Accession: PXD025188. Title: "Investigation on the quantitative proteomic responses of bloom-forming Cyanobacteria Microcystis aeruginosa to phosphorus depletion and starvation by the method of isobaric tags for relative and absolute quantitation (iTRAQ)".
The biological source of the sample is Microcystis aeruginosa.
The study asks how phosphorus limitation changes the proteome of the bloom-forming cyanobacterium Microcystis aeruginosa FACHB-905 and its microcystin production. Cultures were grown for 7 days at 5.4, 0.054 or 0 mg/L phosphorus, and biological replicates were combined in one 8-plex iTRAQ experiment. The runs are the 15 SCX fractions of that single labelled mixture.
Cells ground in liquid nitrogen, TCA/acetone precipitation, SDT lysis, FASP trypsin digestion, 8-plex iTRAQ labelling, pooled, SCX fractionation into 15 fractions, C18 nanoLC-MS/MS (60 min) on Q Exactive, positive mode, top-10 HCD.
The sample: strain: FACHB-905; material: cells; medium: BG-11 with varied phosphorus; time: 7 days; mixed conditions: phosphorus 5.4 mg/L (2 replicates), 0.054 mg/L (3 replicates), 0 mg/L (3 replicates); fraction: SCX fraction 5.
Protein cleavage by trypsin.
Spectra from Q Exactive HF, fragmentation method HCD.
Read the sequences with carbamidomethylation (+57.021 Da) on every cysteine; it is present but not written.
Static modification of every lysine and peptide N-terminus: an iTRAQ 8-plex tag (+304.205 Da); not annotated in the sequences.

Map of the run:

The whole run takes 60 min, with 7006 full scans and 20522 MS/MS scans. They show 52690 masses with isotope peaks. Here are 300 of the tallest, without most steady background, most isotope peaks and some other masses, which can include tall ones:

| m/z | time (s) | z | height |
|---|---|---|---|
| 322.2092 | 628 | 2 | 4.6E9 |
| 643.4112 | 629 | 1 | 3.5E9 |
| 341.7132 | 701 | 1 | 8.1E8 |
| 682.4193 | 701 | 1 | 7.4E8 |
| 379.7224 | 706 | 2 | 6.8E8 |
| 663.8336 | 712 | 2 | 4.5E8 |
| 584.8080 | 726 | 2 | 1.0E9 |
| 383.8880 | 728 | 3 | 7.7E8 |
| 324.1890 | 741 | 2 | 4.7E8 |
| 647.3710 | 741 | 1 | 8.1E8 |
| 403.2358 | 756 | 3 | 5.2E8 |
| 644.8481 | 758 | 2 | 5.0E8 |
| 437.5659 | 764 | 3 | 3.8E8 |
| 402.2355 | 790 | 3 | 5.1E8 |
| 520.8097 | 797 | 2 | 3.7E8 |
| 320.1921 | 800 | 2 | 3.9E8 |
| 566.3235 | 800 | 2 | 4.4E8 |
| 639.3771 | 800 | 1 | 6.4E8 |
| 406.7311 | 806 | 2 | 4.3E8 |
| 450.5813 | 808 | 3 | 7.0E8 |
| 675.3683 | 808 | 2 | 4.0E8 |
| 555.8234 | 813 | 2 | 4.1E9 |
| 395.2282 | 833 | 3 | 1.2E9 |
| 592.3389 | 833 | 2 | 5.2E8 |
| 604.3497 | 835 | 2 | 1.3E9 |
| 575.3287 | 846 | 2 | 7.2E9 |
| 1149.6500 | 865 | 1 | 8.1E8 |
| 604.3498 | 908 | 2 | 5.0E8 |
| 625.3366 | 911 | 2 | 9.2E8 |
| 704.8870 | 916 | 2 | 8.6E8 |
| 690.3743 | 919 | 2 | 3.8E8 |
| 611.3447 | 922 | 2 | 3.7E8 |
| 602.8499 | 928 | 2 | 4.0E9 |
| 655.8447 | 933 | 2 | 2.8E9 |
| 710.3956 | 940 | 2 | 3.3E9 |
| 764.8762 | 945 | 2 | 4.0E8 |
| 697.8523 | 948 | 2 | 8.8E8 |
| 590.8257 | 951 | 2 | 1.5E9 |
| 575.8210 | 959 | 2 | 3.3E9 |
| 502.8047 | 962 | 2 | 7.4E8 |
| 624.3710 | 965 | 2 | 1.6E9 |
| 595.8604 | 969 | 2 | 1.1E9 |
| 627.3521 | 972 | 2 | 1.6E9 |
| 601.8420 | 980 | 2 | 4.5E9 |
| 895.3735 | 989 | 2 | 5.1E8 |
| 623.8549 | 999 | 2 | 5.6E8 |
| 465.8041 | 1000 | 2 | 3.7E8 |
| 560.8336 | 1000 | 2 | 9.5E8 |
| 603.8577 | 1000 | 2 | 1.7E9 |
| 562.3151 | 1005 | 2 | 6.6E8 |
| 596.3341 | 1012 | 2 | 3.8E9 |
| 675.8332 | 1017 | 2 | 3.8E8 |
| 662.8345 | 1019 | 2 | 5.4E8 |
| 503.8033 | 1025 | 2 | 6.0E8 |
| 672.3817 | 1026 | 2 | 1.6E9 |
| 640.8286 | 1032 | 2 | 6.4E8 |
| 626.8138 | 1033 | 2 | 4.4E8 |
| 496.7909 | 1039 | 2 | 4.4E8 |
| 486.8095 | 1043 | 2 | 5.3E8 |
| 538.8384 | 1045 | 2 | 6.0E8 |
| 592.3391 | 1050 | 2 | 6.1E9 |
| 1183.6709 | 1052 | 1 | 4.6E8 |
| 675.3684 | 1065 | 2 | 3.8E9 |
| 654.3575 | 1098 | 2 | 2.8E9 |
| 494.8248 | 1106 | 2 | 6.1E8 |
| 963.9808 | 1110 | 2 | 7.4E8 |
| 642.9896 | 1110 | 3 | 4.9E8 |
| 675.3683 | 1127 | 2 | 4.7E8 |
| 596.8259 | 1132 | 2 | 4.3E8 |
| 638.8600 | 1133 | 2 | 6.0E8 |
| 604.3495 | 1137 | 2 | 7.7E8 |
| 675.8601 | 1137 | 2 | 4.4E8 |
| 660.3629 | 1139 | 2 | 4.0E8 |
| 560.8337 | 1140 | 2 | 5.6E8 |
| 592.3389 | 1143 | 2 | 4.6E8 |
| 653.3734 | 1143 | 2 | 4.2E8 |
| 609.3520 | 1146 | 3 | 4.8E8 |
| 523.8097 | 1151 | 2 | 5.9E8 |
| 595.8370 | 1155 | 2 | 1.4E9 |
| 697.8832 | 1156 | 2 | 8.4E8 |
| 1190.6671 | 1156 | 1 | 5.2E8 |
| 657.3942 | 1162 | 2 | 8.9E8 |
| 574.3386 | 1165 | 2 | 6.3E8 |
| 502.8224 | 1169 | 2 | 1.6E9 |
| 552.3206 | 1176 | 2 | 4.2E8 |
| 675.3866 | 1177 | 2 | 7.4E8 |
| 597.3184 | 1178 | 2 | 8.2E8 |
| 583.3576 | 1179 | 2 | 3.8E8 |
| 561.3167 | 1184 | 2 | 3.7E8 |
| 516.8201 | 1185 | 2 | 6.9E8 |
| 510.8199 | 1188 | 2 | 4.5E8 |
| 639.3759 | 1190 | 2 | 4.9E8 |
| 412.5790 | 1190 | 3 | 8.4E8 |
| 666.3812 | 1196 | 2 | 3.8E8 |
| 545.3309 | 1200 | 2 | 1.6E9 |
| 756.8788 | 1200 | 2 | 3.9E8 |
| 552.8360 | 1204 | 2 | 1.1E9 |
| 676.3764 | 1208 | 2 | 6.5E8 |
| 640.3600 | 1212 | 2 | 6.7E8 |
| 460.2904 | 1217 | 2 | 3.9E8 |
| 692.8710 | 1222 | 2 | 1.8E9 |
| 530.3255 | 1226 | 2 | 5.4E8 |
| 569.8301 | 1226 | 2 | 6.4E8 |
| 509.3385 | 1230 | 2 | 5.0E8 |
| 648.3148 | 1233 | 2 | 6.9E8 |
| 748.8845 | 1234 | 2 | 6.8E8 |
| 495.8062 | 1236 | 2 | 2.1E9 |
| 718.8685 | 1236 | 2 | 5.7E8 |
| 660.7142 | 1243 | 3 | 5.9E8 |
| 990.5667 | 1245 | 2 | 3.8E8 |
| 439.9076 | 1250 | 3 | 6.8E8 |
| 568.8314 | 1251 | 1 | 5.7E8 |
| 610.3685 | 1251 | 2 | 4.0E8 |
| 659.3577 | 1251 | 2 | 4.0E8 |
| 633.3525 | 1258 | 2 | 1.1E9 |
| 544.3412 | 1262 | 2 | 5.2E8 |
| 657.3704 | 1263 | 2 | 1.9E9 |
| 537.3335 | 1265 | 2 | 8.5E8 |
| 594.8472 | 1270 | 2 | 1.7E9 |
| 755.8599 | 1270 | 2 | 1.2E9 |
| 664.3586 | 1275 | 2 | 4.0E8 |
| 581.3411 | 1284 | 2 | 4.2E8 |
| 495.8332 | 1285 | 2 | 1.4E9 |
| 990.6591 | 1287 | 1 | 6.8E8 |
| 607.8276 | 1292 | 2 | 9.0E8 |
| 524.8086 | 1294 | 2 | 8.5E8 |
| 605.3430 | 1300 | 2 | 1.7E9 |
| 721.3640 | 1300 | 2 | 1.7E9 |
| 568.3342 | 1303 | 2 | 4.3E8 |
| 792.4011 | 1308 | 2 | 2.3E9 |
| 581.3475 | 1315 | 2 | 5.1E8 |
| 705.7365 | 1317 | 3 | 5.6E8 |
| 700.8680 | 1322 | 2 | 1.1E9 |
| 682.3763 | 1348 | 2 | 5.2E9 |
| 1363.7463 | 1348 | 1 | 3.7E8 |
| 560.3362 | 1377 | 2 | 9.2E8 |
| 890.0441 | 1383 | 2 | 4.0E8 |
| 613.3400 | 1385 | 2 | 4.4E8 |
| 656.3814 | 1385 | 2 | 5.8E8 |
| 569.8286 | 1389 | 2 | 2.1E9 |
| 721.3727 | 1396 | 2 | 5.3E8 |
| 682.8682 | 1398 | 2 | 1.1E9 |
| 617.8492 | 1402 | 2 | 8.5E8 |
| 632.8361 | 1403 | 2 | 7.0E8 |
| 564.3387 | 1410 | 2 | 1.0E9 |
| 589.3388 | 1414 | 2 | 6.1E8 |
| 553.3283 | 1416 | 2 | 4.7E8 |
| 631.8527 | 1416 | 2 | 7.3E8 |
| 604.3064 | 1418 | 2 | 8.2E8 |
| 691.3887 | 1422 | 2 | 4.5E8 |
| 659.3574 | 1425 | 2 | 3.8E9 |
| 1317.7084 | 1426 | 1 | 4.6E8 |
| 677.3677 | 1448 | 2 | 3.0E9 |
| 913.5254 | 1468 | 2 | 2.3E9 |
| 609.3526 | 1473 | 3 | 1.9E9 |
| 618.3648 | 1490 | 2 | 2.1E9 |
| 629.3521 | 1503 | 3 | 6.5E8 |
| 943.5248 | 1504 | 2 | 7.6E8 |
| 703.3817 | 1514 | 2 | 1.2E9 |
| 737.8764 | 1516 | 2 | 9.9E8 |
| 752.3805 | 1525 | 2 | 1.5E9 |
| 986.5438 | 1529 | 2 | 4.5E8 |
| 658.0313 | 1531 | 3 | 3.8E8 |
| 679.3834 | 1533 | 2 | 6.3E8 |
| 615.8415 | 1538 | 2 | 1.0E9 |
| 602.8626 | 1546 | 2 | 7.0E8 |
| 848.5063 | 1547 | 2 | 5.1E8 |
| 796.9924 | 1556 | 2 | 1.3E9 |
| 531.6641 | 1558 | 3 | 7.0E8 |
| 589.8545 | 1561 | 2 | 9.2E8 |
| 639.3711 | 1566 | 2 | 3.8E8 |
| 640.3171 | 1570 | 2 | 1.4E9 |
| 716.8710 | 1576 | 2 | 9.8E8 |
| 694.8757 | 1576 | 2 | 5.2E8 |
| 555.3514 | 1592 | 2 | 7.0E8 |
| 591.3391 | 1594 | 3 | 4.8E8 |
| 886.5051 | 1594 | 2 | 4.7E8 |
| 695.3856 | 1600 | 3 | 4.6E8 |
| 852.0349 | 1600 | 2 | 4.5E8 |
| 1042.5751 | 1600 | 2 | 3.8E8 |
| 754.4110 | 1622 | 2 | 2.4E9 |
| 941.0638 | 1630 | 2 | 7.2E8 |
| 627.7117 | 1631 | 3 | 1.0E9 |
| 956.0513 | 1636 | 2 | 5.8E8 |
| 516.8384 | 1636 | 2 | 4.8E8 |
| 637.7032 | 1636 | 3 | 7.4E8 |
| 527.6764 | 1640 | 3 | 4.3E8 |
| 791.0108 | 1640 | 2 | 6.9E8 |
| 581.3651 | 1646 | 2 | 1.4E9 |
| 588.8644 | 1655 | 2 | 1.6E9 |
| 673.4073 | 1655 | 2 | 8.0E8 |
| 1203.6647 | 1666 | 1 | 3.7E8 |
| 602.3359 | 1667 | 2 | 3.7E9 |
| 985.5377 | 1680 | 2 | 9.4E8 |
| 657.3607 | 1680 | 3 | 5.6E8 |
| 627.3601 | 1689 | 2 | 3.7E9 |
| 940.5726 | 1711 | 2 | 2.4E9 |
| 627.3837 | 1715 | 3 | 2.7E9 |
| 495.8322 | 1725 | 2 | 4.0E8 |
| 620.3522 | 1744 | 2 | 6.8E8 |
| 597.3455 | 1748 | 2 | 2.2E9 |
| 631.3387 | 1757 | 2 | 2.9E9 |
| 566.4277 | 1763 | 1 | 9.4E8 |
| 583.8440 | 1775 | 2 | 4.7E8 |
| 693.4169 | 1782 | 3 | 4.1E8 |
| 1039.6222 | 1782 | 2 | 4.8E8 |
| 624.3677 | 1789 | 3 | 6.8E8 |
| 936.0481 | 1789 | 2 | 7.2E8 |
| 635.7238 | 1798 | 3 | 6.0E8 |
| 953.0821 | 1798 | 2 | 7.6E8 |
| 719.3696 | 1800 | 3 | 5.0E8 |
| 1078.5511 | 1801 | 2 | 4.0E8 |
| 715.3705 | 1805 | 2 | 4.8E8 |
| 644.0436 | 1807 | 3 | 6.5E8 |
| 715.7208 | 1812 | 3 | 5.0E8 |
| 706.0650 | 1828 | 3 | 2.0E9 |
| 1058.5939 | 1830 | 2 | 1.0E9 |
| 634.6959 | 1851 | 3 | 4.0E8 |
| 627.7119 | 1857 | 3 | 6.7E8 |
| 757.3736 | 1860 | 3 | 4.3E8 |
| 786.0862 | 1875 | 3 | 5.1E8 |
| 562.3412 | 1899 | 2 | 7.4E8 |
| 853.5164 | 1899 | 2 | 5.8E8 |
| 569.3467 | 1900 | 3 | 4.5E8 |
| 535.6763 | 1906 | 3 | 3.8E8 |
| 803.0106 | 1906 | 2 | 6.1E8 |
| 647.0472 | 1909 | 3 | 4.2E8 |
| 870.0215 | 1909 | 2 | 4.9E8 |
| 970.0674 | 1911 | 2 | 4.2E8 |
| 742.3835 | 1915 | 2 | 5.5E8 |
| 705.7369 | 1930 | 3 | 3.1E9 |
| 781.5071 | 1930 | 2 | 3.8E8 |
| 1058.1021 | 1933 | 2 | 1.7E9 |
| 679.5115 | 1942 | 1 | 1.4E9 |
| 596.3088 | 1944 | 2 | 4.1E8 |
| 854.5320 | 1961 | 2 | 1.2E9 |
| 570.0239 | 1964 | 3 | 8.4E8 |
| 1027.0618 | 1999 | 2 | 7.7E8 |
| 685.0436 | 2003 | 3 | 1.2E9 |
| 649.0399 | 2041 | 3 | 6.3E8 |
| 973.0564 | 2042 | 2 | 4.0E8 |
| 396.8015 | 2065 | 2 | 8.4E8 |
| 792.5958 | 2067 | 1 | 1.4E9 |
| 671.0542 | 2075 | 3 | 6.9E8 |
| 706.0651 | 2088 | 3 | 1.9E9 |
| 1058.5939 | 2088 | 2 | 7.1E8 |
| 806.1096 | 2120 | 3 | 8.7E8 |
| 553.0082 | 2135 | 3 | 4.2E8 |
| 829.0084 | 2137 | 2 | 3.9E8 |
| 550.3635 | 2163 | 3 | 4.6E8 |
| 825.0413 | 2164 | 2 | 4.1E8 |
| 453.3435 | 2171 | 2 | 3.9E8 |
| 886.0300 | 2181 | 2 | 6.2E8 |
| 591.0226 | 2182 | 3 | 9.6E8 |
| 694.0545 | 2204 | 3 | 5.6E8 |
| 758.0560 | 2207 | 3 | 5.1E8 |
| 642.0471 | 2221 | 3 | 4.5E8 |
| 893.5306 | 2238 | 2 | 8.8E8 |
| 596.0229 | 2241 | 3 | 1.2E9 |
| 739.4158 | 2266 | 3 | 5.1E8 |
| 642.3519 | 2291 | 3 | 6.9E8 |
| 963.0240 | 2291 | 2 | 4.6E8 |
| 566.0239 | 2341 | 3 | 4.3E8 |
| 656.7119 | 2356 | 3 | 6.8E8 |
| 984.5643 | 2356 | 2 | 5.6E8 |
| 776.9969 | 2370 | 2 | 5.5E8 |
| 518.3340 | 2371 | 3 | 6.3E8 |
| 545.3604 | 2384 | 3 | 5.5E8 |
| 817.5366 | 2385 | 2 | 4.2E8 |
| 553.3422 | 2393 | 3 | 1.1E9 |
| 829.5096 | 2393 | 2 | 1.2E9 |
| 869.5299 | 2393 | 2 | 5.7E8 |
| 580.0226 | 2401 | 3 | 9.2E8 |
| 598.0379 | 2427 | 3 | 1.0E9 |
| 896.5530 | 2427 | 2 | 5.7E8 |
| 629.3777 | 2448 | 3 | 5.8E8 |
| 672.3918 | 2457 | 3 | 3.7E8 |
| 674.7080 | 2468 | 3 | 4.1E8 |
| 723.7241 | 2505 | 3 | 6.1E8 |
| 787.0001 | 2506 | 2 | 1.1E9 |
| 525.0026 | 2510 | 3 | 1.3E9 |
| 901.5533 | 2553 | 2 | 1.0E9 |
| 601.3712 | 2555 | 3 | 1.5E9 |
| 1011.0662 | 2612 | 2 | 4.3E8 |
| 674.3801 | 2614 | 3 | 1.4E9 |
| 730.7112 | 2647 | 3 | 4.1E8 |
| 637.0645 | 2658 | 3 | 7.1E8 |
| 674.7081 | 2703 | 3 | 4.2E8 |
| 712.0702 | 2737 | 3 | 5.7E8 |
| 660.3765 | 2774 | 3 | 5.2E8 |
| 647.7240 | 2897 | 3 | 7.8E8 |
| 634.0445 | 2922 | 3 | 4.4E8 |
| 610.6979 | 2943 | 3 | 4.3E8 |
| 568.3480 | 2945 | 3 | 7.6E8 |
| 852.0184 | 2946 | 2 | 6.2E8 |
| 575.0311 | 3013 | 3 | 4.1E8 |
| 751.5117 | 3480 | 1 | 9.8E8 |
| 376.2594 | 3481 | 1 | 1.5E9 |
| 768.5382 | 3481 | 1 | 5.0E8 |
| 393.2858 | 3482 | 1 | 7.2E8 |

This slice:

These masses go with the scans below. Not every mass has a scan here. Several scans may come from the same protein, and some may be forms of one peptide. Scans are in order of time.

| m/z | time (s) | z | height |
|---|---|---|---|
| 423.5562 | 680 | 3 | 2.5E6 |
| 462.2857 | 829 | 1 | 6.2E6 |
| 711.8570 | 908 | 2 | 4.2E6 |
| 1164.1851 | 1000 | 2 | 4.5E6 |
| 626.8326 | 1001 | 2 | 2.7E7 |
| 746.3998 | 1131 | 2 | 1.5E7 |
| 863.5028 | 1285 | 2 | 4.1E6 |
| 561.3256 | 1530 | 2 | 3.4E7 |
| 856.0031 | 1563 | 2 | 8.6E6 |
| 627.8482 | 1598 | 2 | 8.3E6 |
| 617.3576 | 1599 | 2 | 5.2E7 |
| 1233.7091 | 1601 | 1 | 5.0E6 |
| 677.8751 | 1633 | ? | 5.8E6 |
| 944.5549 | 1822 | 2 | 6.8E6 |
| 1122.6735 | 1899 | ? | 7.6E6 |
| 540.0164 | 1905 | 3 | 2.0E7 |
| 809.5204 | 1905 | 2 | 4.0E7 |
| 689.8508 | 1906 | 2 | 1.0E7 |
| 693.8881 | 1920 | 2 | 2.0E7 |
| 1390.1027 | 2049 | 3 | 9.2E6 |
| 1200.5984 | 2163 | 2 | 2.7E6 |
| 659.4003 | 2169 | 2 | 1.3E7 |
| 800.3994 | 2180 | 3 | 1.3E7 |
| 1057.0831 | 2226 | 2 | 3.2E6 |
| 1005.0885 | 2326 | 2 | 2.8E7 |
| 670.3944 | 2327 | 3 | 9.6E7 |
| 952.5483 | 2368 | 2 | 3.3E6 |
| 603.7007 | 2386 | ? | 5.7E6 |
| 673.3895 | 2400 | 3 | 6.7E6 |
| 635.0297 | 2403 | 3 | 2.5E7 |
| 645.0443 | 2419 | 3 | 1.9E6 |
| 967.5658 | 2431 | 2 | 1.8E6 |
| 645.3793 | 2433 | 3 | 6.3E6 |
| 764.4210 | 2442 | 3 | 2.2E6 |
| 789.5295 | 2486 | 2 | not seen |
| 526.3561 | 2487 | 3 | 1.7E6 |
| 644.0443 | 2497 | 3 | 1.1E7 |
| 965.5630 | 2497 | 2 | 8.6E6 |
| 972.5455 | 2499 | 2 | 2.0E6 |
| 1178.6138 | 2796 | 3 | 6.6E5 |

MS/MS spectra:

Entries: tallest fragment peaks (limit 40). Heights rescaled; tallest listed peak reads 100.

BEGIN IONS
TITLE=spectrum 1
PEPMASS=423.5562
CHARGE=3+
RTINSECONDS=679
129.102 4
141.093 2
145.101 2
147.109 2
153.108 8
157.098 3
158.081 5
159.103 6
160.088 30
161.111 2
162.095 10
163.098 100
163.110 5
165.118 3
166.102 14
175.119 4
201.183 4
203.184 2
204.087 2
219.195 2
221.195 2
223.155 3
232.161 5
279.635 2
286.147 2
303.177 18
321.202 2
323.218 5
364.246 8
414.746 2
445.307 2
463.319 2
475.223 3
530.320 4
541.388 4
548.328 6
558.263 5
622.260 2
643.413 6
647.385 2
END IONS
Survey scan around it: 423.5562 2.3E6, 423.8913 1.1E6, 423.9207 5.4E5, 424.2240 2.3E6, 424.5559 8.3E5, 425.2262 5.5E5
Peak assignments: y1 (175.119) | y2-NH3 (286.147) | y2 (303.177) | a1 (364.246) | a2 (463.319) | y4 (475.223) | b3-H2O (530.320) | b3 (548.328) | y5-CH4SO (558.263) | y5 (622.260)
Proposed peptides:
- SVGVM[Oxidation]GDQR 99%
Protein: GMP synthase [glutamine-hydrolyzing] (guaA, B0JW58)

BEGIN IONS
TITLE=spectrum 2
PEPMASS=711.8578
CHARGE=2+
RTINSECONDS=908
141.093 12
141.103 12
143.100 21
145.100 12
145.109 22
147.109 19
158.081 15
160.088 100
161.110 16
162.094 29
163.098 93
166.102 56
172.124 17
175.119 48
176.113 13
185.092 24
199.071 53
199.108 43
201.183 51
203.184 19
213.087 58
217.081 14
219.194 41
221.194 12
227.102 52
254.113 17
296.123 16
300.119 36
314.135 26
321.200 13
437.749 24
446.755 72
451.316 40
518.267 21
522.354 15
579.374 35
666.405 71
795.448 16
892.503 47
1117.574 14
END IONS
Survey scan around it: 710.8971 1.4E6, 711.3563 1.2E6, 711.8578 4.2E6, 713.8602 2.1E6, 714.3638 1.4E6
Peak assignments: y1 (175.119) | y4 (518.267)
Proposed peptides:
- ADLDADSQQR 50%
Protein: Histidine--tRNA ligase (hisS, B0JRF1), if the peptide is right

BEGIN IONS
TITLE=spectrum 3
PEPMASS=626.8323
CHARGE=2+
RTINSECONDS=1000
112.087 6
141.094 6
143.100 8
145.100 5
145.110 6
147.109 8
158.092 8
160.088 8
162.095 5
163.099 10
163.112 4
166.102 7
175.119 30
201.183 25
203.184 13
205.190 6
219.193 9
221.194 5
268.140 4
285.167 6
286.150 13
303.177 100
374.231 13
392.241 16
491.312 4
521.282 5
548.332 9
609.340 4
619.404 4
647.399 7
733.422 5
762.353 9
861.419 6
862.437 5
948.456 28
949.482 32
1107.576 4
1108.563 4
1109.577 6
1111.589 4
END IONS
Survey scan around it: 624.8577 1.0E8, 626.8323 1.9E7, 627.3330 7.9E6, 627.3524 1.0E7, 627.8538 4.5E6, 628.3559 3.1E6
Against scan 1, the neutral mass is about 16.00 Da lighter. Recurring here: that scan's b3, y1 and y2.
Peak assignments: imm. R-NH3 (112.087) | y1-NH3 (158.092) | y1 (175.119) | y2-H2O (285.167) | y2-NH3 (286.150) | y2 (303.177) | b1 (392.241) | b2 (491.312) | b3 (548.332) | a4 (619.404) | b4 (647.399) | y7 (762.353) | y8 (861.419)
Proposed peptides:
- SVGVMGDQR 99%
Protein: GMP synthase [glutamine-hydrolyzing] (guaA, B0JW58)

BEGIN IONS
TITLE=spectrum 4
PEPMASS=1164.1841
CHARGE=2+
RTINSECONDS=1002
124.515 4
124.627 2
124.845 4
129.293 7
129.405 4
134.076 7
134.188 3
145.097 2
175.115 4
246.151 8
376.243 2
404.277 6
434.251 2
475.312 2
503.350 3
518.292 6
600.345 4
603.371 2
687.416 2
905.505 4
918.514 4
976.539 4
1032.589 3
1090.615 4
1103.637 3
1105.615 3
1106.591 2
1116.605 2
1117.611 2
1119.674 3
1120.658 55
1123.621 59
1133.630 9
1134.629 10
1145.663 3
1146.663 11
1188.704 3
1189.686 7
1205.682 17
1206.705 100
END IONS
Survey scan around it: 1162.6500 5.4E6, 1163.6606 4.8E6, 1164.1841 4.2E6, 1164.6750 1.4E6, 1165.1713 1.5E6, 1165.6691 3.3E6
Peak assignments: none made
Proposed peptides: none found

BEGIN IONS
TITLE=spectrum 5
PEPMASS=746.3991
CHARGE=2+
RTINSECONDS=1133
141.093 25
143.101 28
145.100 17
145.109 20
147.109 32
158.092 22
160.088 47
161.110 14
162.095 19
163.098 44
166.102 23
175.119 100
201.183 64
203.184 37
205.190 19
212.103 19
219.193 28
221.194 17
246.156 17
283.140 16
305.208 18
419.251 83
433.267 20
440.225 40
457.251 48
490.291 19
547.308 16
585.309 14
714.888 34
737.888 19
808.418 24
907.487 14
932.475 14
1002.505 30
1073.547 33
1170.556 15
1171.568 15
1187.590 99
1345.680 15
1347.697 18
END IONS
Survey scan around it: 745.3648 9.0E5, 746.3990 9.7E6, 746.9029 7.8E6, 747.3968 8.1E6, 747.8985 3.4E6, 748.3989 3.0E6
Peak assignments: y1-NH3 (158.092) | y1 (175.119) | PN internal (212.103) | y2 (246.156) | PNA internal (283.140) | b1 (419.251) | y4-NH3 (440.225) | y4 (457.251) | b2 (490.291) | b3 (547.308) | y5 (585.309) | prec-NH3 2+ (737.888) | b5 (808.418) | b6 (907.487) | y9 (1002.505) | y10 (1073.547)
Proposed peptides:
- NAGFNVQPNAR 99%
Protein: VWFA domain-containing protein (MAE_10560, B0JRX8)

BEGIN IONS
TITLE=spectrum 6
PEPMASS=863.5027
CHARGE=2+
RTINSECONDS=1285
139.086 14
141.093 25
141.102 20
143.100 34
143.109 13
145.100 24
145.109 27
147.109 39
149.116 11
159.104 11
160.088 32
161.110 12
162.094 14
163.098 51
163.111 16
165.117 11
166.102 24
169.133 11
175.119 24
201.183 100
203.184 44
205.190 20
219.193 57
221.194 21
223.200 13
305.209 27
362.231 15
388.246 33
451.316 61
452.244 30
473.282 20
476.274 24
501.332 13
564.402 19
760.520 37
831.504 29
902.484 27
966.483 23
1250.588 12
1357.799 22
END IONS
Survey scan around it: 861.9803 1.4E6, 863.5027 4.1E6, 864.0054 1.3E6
Peak assignments: tag ion (305.209) | y1 (451.316) | b1 (452.244) | b2-CH4SO (501.332) | y2 (564.402) | y4 (760.520) | prec-CH4SO 2+ (831.504) | b6-CH4SO (902.484) | b6 (966.483)
Proposed peptides:
- M[Oxidation]LSEGQPVLK 90%
Protein: Transglutaminase-like domain-containing protein (MAE_05380, B0JP49)

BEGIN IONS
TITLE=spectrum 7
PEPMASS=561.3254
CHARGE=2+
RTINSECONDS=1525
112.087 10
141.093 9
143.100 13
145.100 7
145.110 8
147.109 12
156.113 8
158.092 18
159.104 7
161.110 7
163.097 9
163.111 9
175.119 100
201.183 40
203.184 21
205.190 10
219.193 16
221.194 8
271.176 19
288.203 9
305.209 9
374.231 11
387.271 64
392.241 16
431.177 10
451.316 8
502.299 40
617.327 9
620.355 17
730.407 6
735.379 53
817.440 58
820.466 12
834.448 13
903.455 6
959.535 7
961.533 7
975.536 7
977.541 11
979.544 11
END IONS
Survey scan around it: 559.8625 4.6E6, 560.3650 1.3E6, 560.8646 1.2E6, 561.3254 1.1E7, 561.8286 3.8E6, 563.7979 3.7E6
Peak assignments: imm. R-NH3 (112.087) | y1-NH3 (158.092) | y1 (175.119) | y2-NH3 (271.176) | y2 (288.203) | y3 (387.271) | b1 (392.241) | y4 (502.299) | y5 (617.327) | b3 (620.355) | y6 (730.407) | b4 (735.379) | b5 (834.448)
Proposed peptides:
- SLDDVLR 99%
Protein: Peptidase M61 (MAE_39100, B0JQ08)

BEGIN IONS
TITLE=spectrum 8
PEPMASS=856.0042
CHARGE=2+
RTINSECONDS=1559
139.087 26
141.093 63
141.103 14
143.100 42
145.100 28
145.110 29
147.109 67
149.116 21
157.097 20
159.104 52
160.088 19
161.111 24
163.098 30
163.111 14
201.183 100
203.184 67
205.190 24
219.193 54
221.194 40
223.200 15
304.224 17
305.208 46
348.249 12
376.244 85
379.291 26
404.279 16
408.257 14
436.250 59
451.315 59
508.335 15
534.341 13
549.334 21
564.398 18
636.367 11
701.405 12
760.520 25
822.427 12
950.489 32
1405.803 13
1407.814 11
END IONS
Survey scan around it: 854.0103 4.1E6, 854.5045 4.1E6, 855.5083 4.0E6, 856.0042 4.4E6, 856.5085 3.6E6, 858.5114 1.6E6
Peak assignments: tag ion (305.208) | a1 (408.257) | b1 (436.250) | y1 (451.315) | b2 (549.334) | y2 (564.398) | b3 (636.367) | y4 (760.520) | b5 (822.427) | b6 (950.489)
Proposed peptides:
- MLSEGQPVLK as its M+1 isotope 99%
Protein: Transglutaminase-like domain-containing protein (MAE_05380, B0JP49)

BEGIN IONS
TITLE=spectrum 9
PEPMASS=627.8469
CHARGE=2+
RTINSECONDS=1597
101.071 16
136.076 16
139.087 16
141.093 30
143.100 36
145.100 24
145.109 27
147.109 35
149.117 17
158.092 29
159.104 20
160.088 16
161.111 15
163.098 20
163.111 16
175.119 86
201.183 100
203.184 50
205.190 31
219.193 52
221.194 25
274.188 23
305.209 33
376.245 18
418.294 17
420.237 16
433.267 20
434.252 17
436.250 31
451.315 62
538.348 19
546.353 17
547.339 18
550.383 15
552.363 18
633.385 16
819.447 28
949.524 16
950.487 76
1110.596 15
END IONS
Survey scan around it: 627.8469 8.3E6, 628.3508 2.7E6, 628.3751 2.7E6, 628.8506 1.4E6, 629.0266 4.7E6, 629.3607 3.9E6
Peak assignments: imm. Q (101.071) | y1-NH3 (158.092) | y1 (175.119) | b1 (436.250) | y7 (819.447)
Proposed peptides:
- MFQQLGAR 90%
Protein: Iron-sulfur cluster carrier protein (MAE_24150, B0JH85)

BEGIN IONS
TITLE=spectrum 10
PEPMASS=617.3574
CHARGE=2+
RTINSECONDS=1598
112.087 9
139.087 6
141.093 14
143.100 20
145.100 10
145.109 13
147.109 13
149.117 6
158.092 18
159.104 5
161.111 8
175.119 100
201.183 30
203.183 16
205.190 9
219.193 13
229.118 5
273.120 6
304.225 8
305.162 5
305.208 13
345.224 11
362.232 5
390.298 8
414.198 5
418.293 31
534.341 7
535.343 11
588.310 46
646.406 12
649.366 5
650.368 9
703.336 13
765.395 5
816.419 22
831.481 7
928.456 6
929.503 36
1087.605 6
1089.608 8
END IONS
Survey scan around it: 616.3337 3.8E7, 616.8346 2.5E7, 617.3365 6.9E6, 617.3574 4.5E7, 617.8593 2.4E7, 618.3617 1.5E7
Peak assignments: imm. R-NH3 (112.087) | y1-NH3 (158.092) | y1 (175.119) | LD internal (229.118) | y2-NH3 (273.120) | a1 (390.298) | LDAN internal (414.198) | b1 (418.293) | y5 (588.310) | b3 (646.406) | y6 (703.336) | y7 (816.419) | b5 (831.481)
Proposed peptides:
- ILDANLDR 99%
Protein: Thiamine-phosphate synthase (thiE, B0JSC4)

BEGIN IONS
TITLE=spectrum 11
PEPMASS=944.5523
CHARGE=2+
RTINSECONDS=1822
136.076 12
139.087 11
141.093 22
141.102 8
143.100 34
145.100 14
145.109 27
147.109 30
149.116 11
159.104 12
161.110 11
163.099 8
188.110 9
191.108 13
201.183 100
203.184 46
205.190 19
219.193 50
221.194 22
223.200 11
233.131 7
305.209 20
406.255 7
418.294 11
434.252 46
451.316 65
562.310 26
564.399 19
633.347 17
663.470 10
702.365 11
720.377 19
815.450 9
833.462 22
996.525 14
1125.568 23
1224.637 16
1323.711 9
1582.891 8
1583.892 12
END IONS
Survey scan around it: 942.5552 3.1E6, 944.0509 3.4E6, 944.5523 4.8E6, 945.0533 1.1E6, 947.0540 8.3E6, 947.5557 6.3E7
Peak assignments: imm. Y (136.076) | tag ion (305.209) | a1 (406.255) | b1 (434.252) | y1 (451.316) | b2 (562.310) | y2 (564.399) | b3 (633.347) | y3 (663.470) | b4-H2O (702.365) | b4 (720.377) | b5-H2O (815.450) | b5 (833.462) | b6 (996.525) | b7 (1125.568) | b8 (1224.637) | b9 (1323.711)
Proposed peptides:
- EQASLYEVVIK as its M+1 isotope 99%
Protein: Putative SNF2 helicase (MAE_03370, B0JMZ5)

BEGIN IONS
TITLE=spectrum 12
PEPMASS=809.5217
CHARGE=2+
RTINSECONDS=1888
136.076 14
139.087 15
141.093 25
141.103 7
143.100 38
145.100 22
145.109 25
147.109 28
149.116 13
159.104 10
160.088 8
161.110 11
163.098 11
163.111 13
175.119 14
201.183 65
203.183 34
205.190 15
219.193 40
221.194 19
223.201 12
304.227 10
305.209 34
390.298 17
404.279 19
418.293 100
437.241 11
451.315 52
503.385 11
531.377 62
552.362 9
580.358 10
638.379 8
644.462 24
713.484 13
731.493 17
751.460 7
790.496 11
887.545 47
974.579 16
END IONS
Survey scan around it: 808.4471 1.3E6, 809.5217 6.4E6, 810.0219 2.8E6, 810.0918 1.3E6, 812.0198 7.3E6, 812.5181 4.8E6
Peak assignments: tag ion (305.209) | a1 (390.298) | b1 (418.293) | y1 (451.315) | a2 (503.385) | b2 (531.377) | y2 (580.358) | b3 (644.462) | b4-H2O (713.484) | b4 (731.493) | y4 (790.496) | y5 (887.545) | y6 (974.579)
Proposed peptides:
- LLISPPLEK 99%
Protein: Thiamine-phosphate synthase (thiE, B0JSC4)

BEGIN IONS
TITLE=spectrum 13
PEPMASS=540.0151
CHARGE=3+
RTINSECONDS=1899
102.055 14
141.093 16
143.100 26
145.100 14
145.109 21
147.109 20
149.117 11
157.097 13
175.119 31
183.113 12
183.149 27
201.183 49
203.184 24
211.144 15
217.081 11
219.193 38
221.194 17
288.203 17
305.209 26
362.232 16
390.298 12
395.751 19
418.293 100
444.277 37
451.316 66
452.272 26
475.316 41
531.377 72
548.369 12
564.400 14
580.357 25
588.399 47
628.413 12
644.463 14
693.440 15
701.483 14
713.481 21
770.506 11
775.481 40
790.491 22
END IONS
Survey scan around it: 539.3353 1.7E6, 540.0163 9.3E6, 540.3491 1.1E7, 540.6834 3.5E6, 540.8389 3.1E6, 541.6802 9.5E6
Same neutral mass as scan 12, in a different charge state and at about the same time. The peaks in common include scan 12's b1, b2, b3, y1, y2 and y4.
Peak assignments: imm. E (102.055) | tag ion (305.209) | a1 (390.298) | y4 2+ (395.751) | b1 (418.293) | y5 2+ (444.277) | y1 (451.316) | b2 (531.377) | y2 (580.357) | b3 (644.463) | y3 (693.440) | b4-H2O (713.481) | y4 (790.491)
Proposed peptides:
- LLISPPLEK 99%
Protein: Thiamine-phosphate synthase (thiE, B0JSC4)

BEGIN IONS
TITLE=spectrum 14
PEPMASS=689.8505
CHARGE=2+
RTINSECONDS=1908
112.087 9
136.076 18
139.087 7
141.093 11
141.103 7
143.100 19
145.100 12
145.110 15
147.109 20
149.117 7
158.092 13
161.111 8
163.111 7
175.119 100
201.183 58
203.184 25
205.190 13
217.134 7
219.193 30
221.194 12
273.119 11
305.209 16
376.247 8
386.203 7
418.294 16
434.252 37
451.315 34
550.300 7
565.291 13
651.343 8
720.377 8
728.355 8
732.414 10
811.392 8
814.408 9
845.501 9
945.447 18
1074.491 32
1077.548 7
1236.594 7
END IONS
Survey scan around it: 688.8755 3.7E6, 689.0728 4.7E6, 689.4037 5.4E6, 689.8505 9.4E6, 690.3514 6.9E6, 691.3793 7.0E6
Peak assignments: imm. R-NH3 (112.087) | imm. Y (136.076) | y1-NH3 (158.092) | y1 (175.119) | y2-NH3 (273.119) | tag ion (305.209) | y3-NH3 (386.203) | b1 (434.252) | y4 (550.300) | b2 (565.291) | y5 (651.343) | b3 (728.355) | b4-H2O (811.392) | y6 (814.408) | y7 (945.447)
Proposed peptides:
- EMYTFLDR 99%
Protein: Histidine--tRNA ligase (hisS, B0JRF1)

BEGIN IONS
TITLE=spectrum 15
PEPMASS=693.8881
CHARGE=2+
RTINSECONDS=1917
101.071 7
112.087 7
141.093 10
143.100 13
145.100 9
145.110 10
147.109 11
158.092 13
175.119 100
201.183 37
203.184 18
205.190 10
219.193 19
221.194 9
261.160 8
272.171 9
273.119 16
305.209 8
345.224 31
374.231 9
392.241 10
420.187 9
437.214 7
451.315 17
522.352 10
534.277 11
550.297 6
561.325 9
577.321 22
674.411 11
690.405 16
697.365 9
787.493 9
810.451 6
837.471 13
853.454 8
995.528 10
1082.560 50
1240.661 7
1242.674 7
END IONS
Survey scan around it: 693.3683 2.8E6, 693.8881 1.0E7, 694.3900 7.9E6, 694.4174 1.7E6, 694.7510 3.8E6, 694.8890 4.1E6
Peak assignments: imm. Q (101.071) | imm. R-NH3 (112.087) | y1-NH3 (158.092) | y1 (175.119) | y2-NH3 (273.119) | tag ion (305.209) | b1 (392.241) | y3-NH3 (420.187) | y3 (437.214) | y4 (550.297) | b3 (577.321) | b4 (690.405) | y5 (697.365) | y6 (810.451) | b5 (837.471) | y8 (995.528)
Proposed peptides:
- SGQIFIFDR 99%
Protein: Transglutaminase-like domain-containing protein (MAE_05380, B0JP49)

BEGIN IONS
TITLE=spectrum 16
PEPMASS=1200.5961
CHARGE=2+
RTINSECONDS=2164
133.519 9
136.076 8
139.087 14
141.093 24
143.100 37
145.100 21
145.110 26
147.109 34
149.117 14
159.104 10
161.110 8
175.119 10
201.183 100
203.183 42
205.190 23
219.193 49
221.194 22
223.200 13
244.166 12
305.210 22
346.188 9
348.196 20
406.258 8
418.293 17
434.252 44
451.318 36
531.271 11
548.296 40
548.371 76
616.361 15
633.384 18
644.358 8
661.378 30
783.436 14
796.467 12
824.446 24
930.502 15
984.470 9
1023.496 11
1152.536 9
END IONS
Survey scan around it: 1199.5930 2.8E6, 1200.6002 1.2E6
Peak assignments: imm. Y (136.076) | tag ion (305.210) | a1 (406.258) | b1 (434.252) | y1 (451.318) | b2-NH3 (531.271) | b2 (548.296) | y2 (548.371) | a3 (633.384) | b3-NH3 (644.358) | b3 (661.378) | b4 (824.446) | b5 (984.470)
Proposed peptides:
- ENLYCCTLEDFTPK as its M+2 isotope 99%
Protein: Transglutaminase-like domain-containing protein (MAE_05380, B0JP49)

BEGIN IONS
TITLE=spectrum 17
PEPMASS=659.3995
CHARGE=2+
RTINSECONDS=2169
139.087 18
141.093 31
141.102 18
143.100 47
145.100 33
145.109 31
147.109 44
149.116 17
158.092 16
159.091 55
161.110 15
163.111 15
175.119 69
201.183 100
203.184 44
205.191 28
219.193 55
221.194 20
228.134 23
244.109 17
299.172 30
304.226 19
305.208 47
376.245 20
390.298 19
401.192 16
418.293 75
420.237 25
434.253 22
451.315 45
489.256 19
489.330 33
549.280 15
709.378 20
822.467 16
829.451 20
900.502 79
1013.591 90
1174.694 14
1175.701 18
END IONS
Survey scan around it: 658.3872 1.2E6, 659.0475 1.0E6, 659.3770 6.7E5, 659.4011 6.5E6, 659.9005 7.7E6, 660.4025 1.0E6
Peak assignments: y1-NH3 (158.092) | imm. W (159.091) | y1 (175.119) | AIN internal (299.172) | a1 (390.298) | y3-NH3 (401.192) | b1 (418.293) | y4 (489.256) | b2 (489.330) | y8 (900.502)
Proposed peptides:
- IAINLAGWR 99%
Protein: Glucokinase (MAE_18450, B0JWI7)

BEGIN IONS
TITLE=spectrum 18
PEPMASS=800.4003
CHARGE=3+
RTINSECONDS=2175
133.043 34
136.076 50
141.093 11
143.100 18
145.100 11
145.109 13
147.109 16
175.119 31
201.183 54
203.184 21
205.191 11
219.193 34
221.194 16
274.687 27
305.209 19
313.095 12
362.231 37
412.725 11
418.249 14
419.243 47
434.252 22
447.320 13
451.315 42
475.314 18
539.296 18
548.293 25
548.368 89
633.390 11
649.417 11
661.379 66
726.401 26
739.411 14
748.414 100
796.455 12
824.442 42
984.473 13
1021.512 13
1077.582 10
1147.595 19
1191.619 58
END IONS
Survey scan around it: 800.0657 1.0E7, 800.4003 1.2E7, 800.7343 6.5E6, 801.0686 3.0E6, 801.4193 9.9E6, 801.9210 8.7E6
Peak assignments: imm. C(cam) (133.043) | imm. Y (136.076) | y2 2+ (274.687) | tag ion (305.209) | b1 (434.252) | y1 (451.315) | b2 (548.293) | y2 (548.368) | a3 (633.390) | y3 (649.417) | b3 (661.379) | b4 (824.442) | b5 (984.473)
Proposed peptides:
- ENLYCCTLEDFTPK as its M+1 isotope 99%
Protein: Transglutaminase-like domain-containing protein (MAE_05380, B0JP49)

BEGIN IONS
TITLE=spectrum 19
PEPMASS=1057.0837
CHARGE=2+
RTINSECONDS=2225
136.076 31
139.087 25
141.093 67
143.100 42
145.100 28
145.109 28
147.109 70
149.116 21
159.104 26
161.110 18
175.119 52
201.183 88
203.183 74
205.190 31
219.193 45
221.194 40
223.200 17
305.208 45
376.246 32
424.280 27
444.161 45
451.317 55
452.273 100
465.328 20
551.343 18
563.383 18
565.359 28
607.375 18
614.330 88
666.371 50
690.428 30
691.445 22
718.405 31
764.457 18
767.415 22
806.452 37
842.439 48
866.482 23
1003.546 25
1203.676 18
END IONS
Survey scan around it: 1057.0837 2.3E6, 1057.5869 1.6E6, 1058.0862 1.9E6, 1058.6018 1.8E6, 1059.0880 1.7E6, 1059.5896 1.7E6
Peak assignments: a1 (424.280) | y1 (451.317) | b1 (452.273) | b2 (565.359) | b4 (764.457) | y4 (806.452)
Proposed peptides:
- FLAQVAGVTDPEEK as its M+1 isotope 55%
Protein: GMP synthase [glutamine-hydrolyzing] (guaA, B0JW58), if the peptide is right

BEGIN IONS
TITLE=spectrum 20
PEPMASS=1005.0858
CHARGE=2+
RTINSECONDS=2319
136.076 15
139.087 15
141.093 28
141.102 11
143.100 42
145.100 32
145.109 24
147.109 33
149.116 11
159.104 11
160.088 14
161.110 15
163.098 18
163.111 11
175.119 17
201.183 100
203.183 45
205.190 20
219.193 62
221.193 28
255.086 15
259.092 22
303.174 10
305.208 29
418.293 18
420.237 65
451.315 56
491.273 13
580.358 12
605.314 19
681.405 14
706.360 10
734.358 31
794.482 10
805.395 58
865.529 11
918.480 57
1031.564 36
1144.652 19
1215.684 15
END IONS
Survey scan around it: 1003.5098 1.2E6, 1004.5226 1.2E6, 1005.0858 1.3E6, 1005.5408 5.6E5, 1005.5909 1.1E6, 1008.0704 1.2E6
Peak assignments: tag ion (305.208) | b1 (420.237) | y1 (451.315) | b2 (491.273) | y2 (580.358) | b3 (605.314) | y3 (681.405) | a4 (706.360) | b4 (734.358) | y4 (794.482) | b5 (805.395) | y5 (865.529) | b6 (918.480) | b7 (1031.564) | b8 (1144.652) | b9 (1215.684)
Proposed peptides:
- DANEAIILALTEK 99%
Protein: Isoleucine--tRNA ligase (ileS, B0JSP4)

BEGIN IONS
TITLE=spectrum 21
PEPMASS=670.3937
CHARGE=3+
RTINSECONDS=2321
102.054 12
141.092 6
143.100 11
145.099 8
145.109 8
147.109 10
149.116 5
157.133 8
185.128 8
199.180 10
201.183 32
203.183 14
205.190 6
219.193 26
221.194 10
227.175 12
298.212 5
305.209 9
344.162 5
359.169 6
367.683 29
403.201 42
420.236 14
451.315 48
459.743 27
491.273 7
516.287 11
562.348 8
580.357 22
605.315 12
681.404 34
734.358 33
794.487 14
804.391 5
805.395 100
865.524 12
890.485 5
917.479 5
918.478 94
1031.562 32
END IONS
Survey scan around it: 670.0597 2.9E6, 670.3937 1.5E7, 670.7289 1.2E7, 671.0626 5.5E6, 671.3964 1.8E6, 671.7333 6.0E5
Same neutral mass as scan 20, at another charge and at about the same time. Shared peaks include scan 20's b5, b6, b7, y1, y2, y3, y4 and y5.
Peak assignments: imm. E (102.054) | AI-CO internal (157.133) | AI internal (185.128) | II-CO internal (199.180) | II internal (227.175) | AII internal (298.212) | tag ion (305.209) | b1 (420.236) | y1 (451.315) | b2 (491.273) | y2-H2O (562.348) | y2 (580.357) | b3 (605.315) | y3 (681.404) | b4 (734.358) | y4 (794.487) | b5 (805.395) | y5 (865.524) | a6 (890.485) | b6 (918.478) | b7 (1031.562)
Proposed peptides:
- DANEAIILALTEK 99%
Protein: Isoleucine--tRNA ligase (ileS, B0JSP4)

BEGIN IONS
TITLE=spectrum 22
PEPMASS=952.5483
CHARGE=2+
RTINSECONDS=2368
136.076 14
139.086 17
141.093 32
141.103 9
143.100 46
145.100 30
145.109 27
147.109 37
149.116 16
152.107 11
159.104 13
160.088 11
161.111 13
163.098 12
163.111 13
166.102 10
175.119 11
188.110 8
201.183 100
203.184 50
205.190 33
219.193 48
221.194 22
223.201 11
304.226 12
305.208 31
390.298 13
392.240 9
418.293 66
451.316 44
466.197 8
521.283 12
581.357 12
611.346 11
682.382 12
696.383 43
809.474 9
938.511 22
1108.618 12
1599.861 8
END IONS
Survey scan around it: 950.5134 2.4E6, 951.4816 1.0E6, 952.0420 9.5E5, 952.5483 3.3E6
Peak assignments: imm. Y (136.076) | a1 (390.298) | b1 (418.293) | y1 (451.316) | b2 (581.357) | y2 (611.346) | y3 (682.382) | b3 (696.383) | b4 (809.474) | b5 (938.511) | b7 (1108.618)
Proposed peptides:
- LYDLELGIACK as its M+1 isotope 99%
Protein: Thiamine-phosphate synthase (thiE, B0JSC4)

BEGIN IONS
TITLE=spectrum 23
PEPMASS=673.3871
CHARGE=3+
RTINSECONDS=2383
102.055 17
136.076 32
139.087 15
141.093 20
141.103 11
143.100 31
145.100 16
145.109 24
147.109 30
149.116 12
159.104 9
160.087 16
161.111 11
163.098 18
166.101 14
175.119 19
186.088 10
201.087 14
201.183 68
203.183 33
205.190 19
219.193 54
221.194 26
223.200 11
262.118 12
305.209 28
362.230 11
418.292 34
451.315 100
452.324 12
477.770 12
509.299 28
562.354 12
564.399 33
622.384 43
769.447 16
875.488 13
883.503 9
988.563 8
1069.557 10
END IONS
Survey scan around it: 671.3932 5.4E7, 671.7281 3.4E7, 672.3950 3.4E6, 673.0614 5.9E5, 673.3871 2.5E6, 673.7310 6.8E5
Peak assignments: imm. E (102.055) | tag ion (305.209) | b1 (362.230) | y1 (451.315) | b2 (509.299) | y2 (564.399) | b3 (622.384) | b4 (769.447) | b5 (883.503) | b7 (1069.557)
Proposed peptides:
- GFIFNADAEALIK as its M+1 isotope 99%
Protein: VWFA domain-containing protein (MAE_10560, B0JRX8)

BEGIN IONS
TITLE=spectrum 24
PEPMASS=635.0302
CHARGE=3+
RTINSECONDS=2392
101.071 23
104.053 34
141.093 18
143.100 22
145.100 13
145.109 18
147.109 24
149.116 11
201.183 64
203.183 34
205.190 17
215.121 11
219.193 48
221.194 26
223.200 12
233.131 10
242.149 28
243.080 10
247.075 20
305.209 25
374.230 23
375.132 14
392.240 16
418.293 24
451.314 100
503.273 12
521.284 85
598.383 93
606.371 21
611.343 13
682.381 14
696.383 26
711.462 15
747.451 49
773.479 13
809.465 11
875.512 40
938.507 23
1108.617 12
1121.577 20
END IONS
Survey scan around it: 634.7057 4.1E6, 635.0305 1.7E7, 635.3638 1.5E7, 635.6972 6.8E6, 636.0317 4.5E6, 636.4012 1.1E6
Peak assignments: GIA internal (242.149) | tag ion (305.209) | b1 (418.293) | y1 (451.314) | y2 (611.343) | y3 (682.381) | b3 (696.383) | b4 (809.465) | b5 (938.507) | b7 (1108.617)
Proposed peptides:
- LYDLELGIACK 99%
Protein: Thiamine-phosphate synthase (thiE, B0JSC4)

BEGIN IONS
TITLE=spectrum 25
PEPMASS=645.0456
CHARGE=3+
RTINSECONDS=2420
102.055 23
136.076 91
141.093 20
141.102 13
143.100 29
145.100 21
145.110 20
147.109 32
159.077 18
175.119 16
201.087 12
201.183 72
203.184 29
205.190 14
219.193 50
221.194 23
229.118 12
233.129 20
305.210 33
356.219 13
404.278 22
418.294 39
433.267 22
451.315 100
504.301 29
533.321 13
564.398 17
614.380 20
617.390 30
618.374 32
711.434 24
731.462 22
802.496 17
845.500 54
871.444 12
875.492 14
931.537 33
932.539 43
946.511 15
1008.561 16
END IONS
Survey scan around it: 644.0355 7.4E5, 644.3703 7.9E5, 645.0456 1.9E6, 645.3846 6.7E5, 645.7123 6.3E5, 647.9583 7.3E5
Peak assignments: imm. Y (136.076) | tag ion (305.210) | y3 2+ (356.219) | b1 (433.267) | y1 (451.315) | b2 (504.301) | y2 (614.380) | b3 (617.390) | y3 (711.434) | b5 (845.500) | b6 (1008.561)
Proposed peptides:
- QALLDYLTPYK 99%
Protein: Histidine--tRNA ligase (hisS, B0JRF1)

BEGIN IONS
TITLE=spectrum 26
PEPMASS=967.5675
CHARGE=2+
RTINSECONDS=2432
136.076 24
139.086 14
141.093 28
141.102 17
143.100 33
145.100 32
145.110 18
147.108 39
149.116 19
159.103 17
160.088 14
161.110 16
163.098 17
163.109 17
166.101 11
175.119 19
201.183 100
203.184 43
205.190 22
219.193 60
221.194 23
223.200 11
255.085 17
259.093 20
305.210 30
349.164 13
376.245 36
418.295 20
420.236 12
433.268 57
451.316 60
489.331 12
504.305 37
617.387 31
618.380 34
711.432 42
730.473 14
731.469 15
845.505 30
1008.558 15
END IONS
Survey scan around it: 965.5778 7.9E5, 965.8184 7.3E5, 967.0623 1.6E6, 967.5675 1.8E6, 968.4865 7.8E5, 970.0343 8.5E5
Peak assignments: imm. Y (136.076) | tag ion (305.210) | b1 (433.268) | y1 (451.316) | b2 (504.305) | b3 (617.387) | y3 (711.432) | b4 (730.473) | b5 (845.505) | b6 (1008.558)
Proposed peptides:
- QALLDYLTPYK as its M+1 isotope 99%
Protein: Histidine--tRNA ligase (hisS, B0JRF1)

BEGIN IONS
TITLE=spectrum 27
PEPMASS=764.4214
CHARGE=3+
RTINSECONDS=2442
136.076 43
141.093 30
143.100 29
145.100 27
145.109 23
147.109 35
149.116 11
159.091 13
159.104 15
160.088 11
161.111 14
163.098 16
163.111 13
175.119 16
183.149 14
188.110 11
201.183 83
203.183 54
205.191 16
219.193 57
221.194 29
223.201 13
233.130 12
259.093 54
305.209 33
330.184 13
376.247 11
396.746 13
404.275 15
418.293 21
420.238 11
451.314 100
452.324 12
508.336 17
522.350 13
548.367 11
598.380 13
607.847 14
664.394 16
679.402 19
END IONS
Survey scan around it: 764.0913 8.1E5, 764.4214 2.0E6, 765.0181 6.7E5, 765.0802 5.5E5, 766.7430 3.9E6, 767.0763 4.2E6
Peak assignments: none made
Proposed peptides: none found

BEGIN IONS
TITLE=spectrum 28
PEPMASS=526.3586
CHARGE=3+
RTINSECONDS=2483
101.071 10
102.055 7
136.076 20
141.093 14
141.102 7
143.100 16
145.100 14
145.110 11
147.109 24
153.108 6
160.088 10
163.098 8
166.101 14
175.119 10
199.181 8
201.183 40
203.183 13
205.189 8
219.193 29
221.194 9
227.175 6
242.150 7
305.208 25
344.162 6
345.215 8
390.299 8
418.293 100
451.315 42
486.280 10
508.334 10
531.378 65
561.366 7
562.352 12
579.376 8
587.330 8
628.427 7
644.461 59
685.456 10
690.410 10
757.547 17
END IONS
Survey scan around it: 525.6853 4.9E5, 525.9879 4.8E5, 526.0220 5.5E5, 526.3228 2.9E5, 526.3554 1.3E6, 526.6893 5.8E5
Peak assignments: imm. Q (101.071) | II-CO internal (199.181) | II internal (227.175) | LQ internal (242.150) | a1 (390.299) | b1 (418.293) | y1 (451.315) | b2 (531.378) | y2-H2O (561.366) | y2-NH3 (562.352) | y2 (579.376) | b3 (644.461) | y3-NH3 (690.410) | b4 (757.547)
Proposed peptides:
- LIILLQQK 99%
Protein: Histidine--tRNA ligase (hisS, B0JRF1)

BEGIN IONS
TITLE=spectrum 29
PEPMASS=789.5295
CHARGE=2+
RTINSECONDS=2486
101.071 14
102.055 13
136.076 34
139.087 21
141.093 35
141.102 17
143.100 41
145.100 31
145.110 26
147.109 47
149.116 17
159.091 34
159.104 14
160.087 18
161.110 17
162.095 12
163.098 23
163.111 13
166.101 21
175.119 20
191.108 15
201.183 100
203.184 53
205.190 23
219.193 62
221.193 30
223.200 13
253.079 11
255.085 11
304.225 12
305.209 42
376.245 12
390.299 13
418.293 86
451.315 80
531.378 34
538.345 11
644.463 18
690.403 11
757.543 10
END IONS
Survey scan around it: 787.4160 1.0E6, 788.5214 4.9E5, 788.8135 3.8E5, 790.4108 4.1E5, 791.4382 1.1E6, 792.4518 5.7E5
Peak assignments: imm. Q (101.071) | tag ion (305.209) | a1 (390.299) | b1 (418.293) | y1 (451.315) | b2 (531.378) | b3 (644.463) | y3-NH3 (690.403) | b4 (757.543)
Proposed peptides:
- LIILLQQK as its M+1 isotope 90%
Protein: Histidine--tRNA ligase (hisS, B0JRF1)

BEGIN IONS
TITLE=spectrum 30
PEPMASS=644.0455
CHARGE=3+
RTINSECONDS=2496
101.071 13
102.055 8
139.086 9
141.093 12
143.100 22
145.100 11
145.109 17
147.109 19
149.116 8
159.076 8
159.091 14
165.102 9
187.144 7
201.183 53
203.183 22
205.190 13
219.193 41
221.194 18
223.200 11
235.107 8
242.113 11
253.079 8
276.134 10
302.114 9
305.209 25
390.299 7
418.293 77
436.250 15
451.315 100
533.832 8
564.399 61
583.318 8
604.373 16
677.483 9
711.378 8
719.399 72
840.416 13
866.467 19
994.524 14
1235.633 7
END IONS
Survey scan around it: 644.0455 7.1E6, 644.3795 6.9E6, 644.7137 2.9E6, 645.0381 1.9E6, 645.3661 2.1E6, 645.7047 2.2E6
Peak assignments: imm. Q (101.071) | TG internal (159.076) | imm. W (159.091) | FQ internal (276.134) | WD internal (302.114) | tag ion (305.209) | a1 (390.299) | b1 (418.293) | y1 (451.315) | y2 (564.399) | b2 (604.373) | y3 (677.483) | b3 (719.399) | b4 (866.467) | b5 (994.524) | b8-H2O (1235.633)
Proposed peptides:
- LWDFQTGTLLK 99%
Protein: WD-repeat protein (MAE_35630, B0JNF5)

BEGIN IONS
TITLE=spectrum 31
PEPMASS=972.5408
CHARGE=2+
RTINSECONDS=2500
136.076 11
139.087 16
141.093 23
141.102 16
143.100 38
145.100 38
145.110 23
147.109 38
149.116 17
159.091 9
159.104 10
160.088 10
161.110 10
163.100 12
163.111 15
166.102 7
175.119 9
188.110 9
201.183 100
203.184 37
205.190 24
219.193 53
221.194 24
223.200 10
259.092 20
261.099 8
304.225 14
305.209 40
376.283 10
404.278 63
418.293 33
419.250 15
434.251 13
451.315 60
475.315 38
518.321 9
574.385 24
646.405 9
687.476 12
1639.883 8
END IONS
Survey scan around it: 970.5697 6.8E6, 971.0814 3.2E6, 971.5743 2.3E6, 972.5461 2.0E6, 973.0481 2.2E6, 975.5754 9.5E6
Peak assignments: imm. W (159.091) | tag ion (305.209) | a1 (376.283) | b1 (404.278) | y1 (451.315) | b2 (475.315) | b3 (574.385)
Proposed peptides:
- VAVLFEGGNWDK as its M+1 isotope 60%
Protein: DUF3252 domain-containing protein (MAE_61760, B0JKE4), if the peptide is right

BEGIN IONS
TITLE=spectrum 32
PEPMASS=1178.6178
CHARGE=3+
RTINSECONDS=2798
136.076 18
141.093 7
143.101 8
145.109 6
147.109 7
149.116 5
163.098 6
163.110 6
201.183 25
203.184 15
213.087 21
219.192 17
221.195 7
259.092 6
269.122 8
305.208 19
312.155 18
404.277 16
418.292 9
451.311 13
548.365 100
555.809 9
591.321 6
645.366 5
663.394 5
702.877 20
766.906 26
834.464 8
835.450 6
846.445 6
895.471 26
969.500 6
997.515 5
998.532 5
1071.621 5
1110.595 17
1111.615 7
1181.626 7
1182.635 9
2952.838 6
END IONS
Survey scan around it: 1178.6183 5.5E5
Peak assignments: imm. Y (136.076) | tag ion (305.208) | PDV internal (312.155) | b1 (418.292) | y1 (451.311) | y2 (548.365) | y3 (663.394) | b5 (834.464) | y14 2+ (895.471) | b6 (997.515) | b7 (1110.595) | b8 (1181.626) | b8 isotope (1182.635)
Proposed peptides:
- LGPFDYLAQGTLYPDVIESADSNVDPK as its M+1 isotope 85%
Protein: GMP synthase [glutamine-hydrolyzing] (guaA, B0JW58)

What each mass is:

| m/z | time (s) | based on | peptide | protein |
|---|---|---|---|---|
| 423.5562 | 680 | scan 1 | SVGVM[Oxidation]GDQR | guaA |
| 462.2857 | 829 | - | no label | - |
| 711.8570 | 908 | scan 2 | ADLDADSQQR (uncertain) | hisS, if the peptide is right |
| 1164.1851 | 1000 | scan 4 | no label | - |
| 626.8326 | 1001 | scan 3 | SVGVMGDQR | guaA |
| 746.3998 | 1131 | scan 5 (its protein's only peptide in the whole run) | NAGFNVQPNAR | VWFA domain-containing protein (B0JRX8) (rests on one peptide) |
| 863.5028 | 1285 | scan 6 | M[Oxidation]LSEGQPVLK | Transglutaminase-like domain-containing protein (B0JP49) |
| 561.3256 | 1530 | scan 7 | SLDDVLR | Peptidase M61 (B0JQ08) |
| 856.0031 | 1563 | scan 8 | MLSEGQPVLK as its M+1 isotope | Transglutaminase-like domain-containing protein (B0JP49) |
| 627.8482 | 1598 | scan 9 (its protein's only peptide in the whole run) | MFQQLGAR | Iron-sulfur cluster carrier protein (B0JH85) (rests on one peptide) |
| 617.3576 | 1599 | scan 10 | ILDANLDR | thiE |
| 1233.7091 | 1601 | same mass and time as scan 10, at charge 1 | ILDANLDR | thiE |
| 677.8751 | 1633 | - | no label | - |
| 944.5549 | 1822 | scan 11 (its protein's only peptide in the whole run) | EQASLYEVVIK as its M+1 isotope | Putative SNF2 helicase (B0JMZ5) (rests on one peptide) |
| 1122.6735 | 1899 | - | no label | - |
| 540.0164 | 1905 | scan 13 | LLISPPLEK | thiE |
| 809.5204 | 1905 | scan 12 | LLISPPLEK | thiE |
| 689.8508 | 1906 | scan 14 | EMYTFLDR | hisS |
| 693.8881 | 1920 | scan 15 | SGQIFIFDR | Transglutaminase-like domain-containing protein (B0JP49) |
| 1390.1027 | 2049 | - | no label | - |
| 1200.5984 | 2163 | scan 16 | ENLYCCTLEDFTPK as its M+2 isotope | Transglutaminase-like domain-containing protein (B0JP49) |
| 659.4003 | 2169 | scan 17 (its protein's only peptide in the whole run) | IAINLAGWR | Glucokinase (B0JWI7) (rests on one peptide) |
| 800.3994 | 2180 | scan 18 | ENLYCCTLEDFTPK as its M+1 isotope | Transglutaminase-like domain-containing protein (B0JP49) |
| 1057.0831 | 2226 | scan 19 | FLAQVAGVTDPEEK as its M+1 isotope (uncertain) | guaA, if the peptide is right |
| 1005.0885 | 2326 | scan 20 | DANEAIILALTEK | ileS |
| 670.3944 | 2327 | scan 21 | DANEAIILALTEK | ileS |
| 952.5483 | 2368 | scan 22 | LYDLELGIACK as its M+1 isotope | thiE |
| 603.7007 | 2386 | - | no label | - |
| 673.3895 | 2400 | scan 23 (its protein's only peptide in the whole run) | GFIFNADAEALIK as its M+1 isotope | VWFA domain-containing protein (B0JRX8) (rests on one peptide) |
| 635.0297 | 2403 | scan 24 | LYDLELGIACK | thiE |
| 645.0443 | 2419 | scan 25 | QALLDYLTPYK | hisS |
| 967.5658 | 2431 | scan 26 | QALLDYLTPYK as its M+1 isotope | hisS |
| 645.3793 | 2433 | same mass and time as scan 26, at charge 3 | QALLDYLTPYK as its M+1 isotope | hisS |
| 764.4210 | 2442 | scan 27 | no label | - |
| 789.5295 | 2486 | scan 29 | LIILLQQK as its M+1 isotope | hisS |
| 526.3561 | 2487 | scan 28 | LIILLQQK | hisS |
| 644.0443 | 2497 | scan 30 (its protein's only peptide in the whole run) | LWDFQTGTLLK | WD-repeat protein (B0JNF5) (rests on one peptide) |
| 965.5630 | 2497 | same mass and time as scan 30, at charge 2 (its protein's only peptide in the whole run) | LWDFQTGTLLK | WD-repeat protein (B0JNF5) (rests on one peptide) |
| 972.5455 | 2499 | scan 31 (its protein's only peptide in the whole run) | VAVLFEGGNWDK as its M+1 isotope (uncertain) | DUF3252 domain-containing protein (B0JKE4), if the peptide is right (rests on one peptide) |
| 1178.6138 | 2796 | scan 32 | LGPFDYLAQGTLYPDVIESADSNVDPK as its M+1 isotope | guaA |

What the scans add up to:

- Scans 1, 3 and 32: 2 peptides of GMP synthase [glutamine-hydrolyzing] (guaA, B0JW58). These scans cover residues 336-362 and 472-480 of its 541 residues. Scan 19 may belong here too.
- Scans 5 and 23: 2 peptides of VWFA domain-containing protein (MAE_10560, B0JRX8). These scans cover residues 232-255 of its 266 residues.
- Scans 6, 8, 15, 16 and 18: 3 peptides of Transglutaminase-like domain-containing protein (MAE_05380, B0JP49). These scans cover residues 84-97, 123-131 and 520-529 of its 554 residues.
- Scans 10, 12, 13, 22 and 24: 3 peptides of Thiamine-phosphate synthase (thiE, B0JSC4). These scans cover residues 11-18, 107-117 and 130-138 of its 338 residues.
- Scans 14, 25, 26, 28 and 29: 3 peptides of Histidine--tRNA ligase (hisS, B0JRF1). These scans cover residues 65-72, 178-188 and 311-318 of its 426 residues. Scan 2 may belong here too.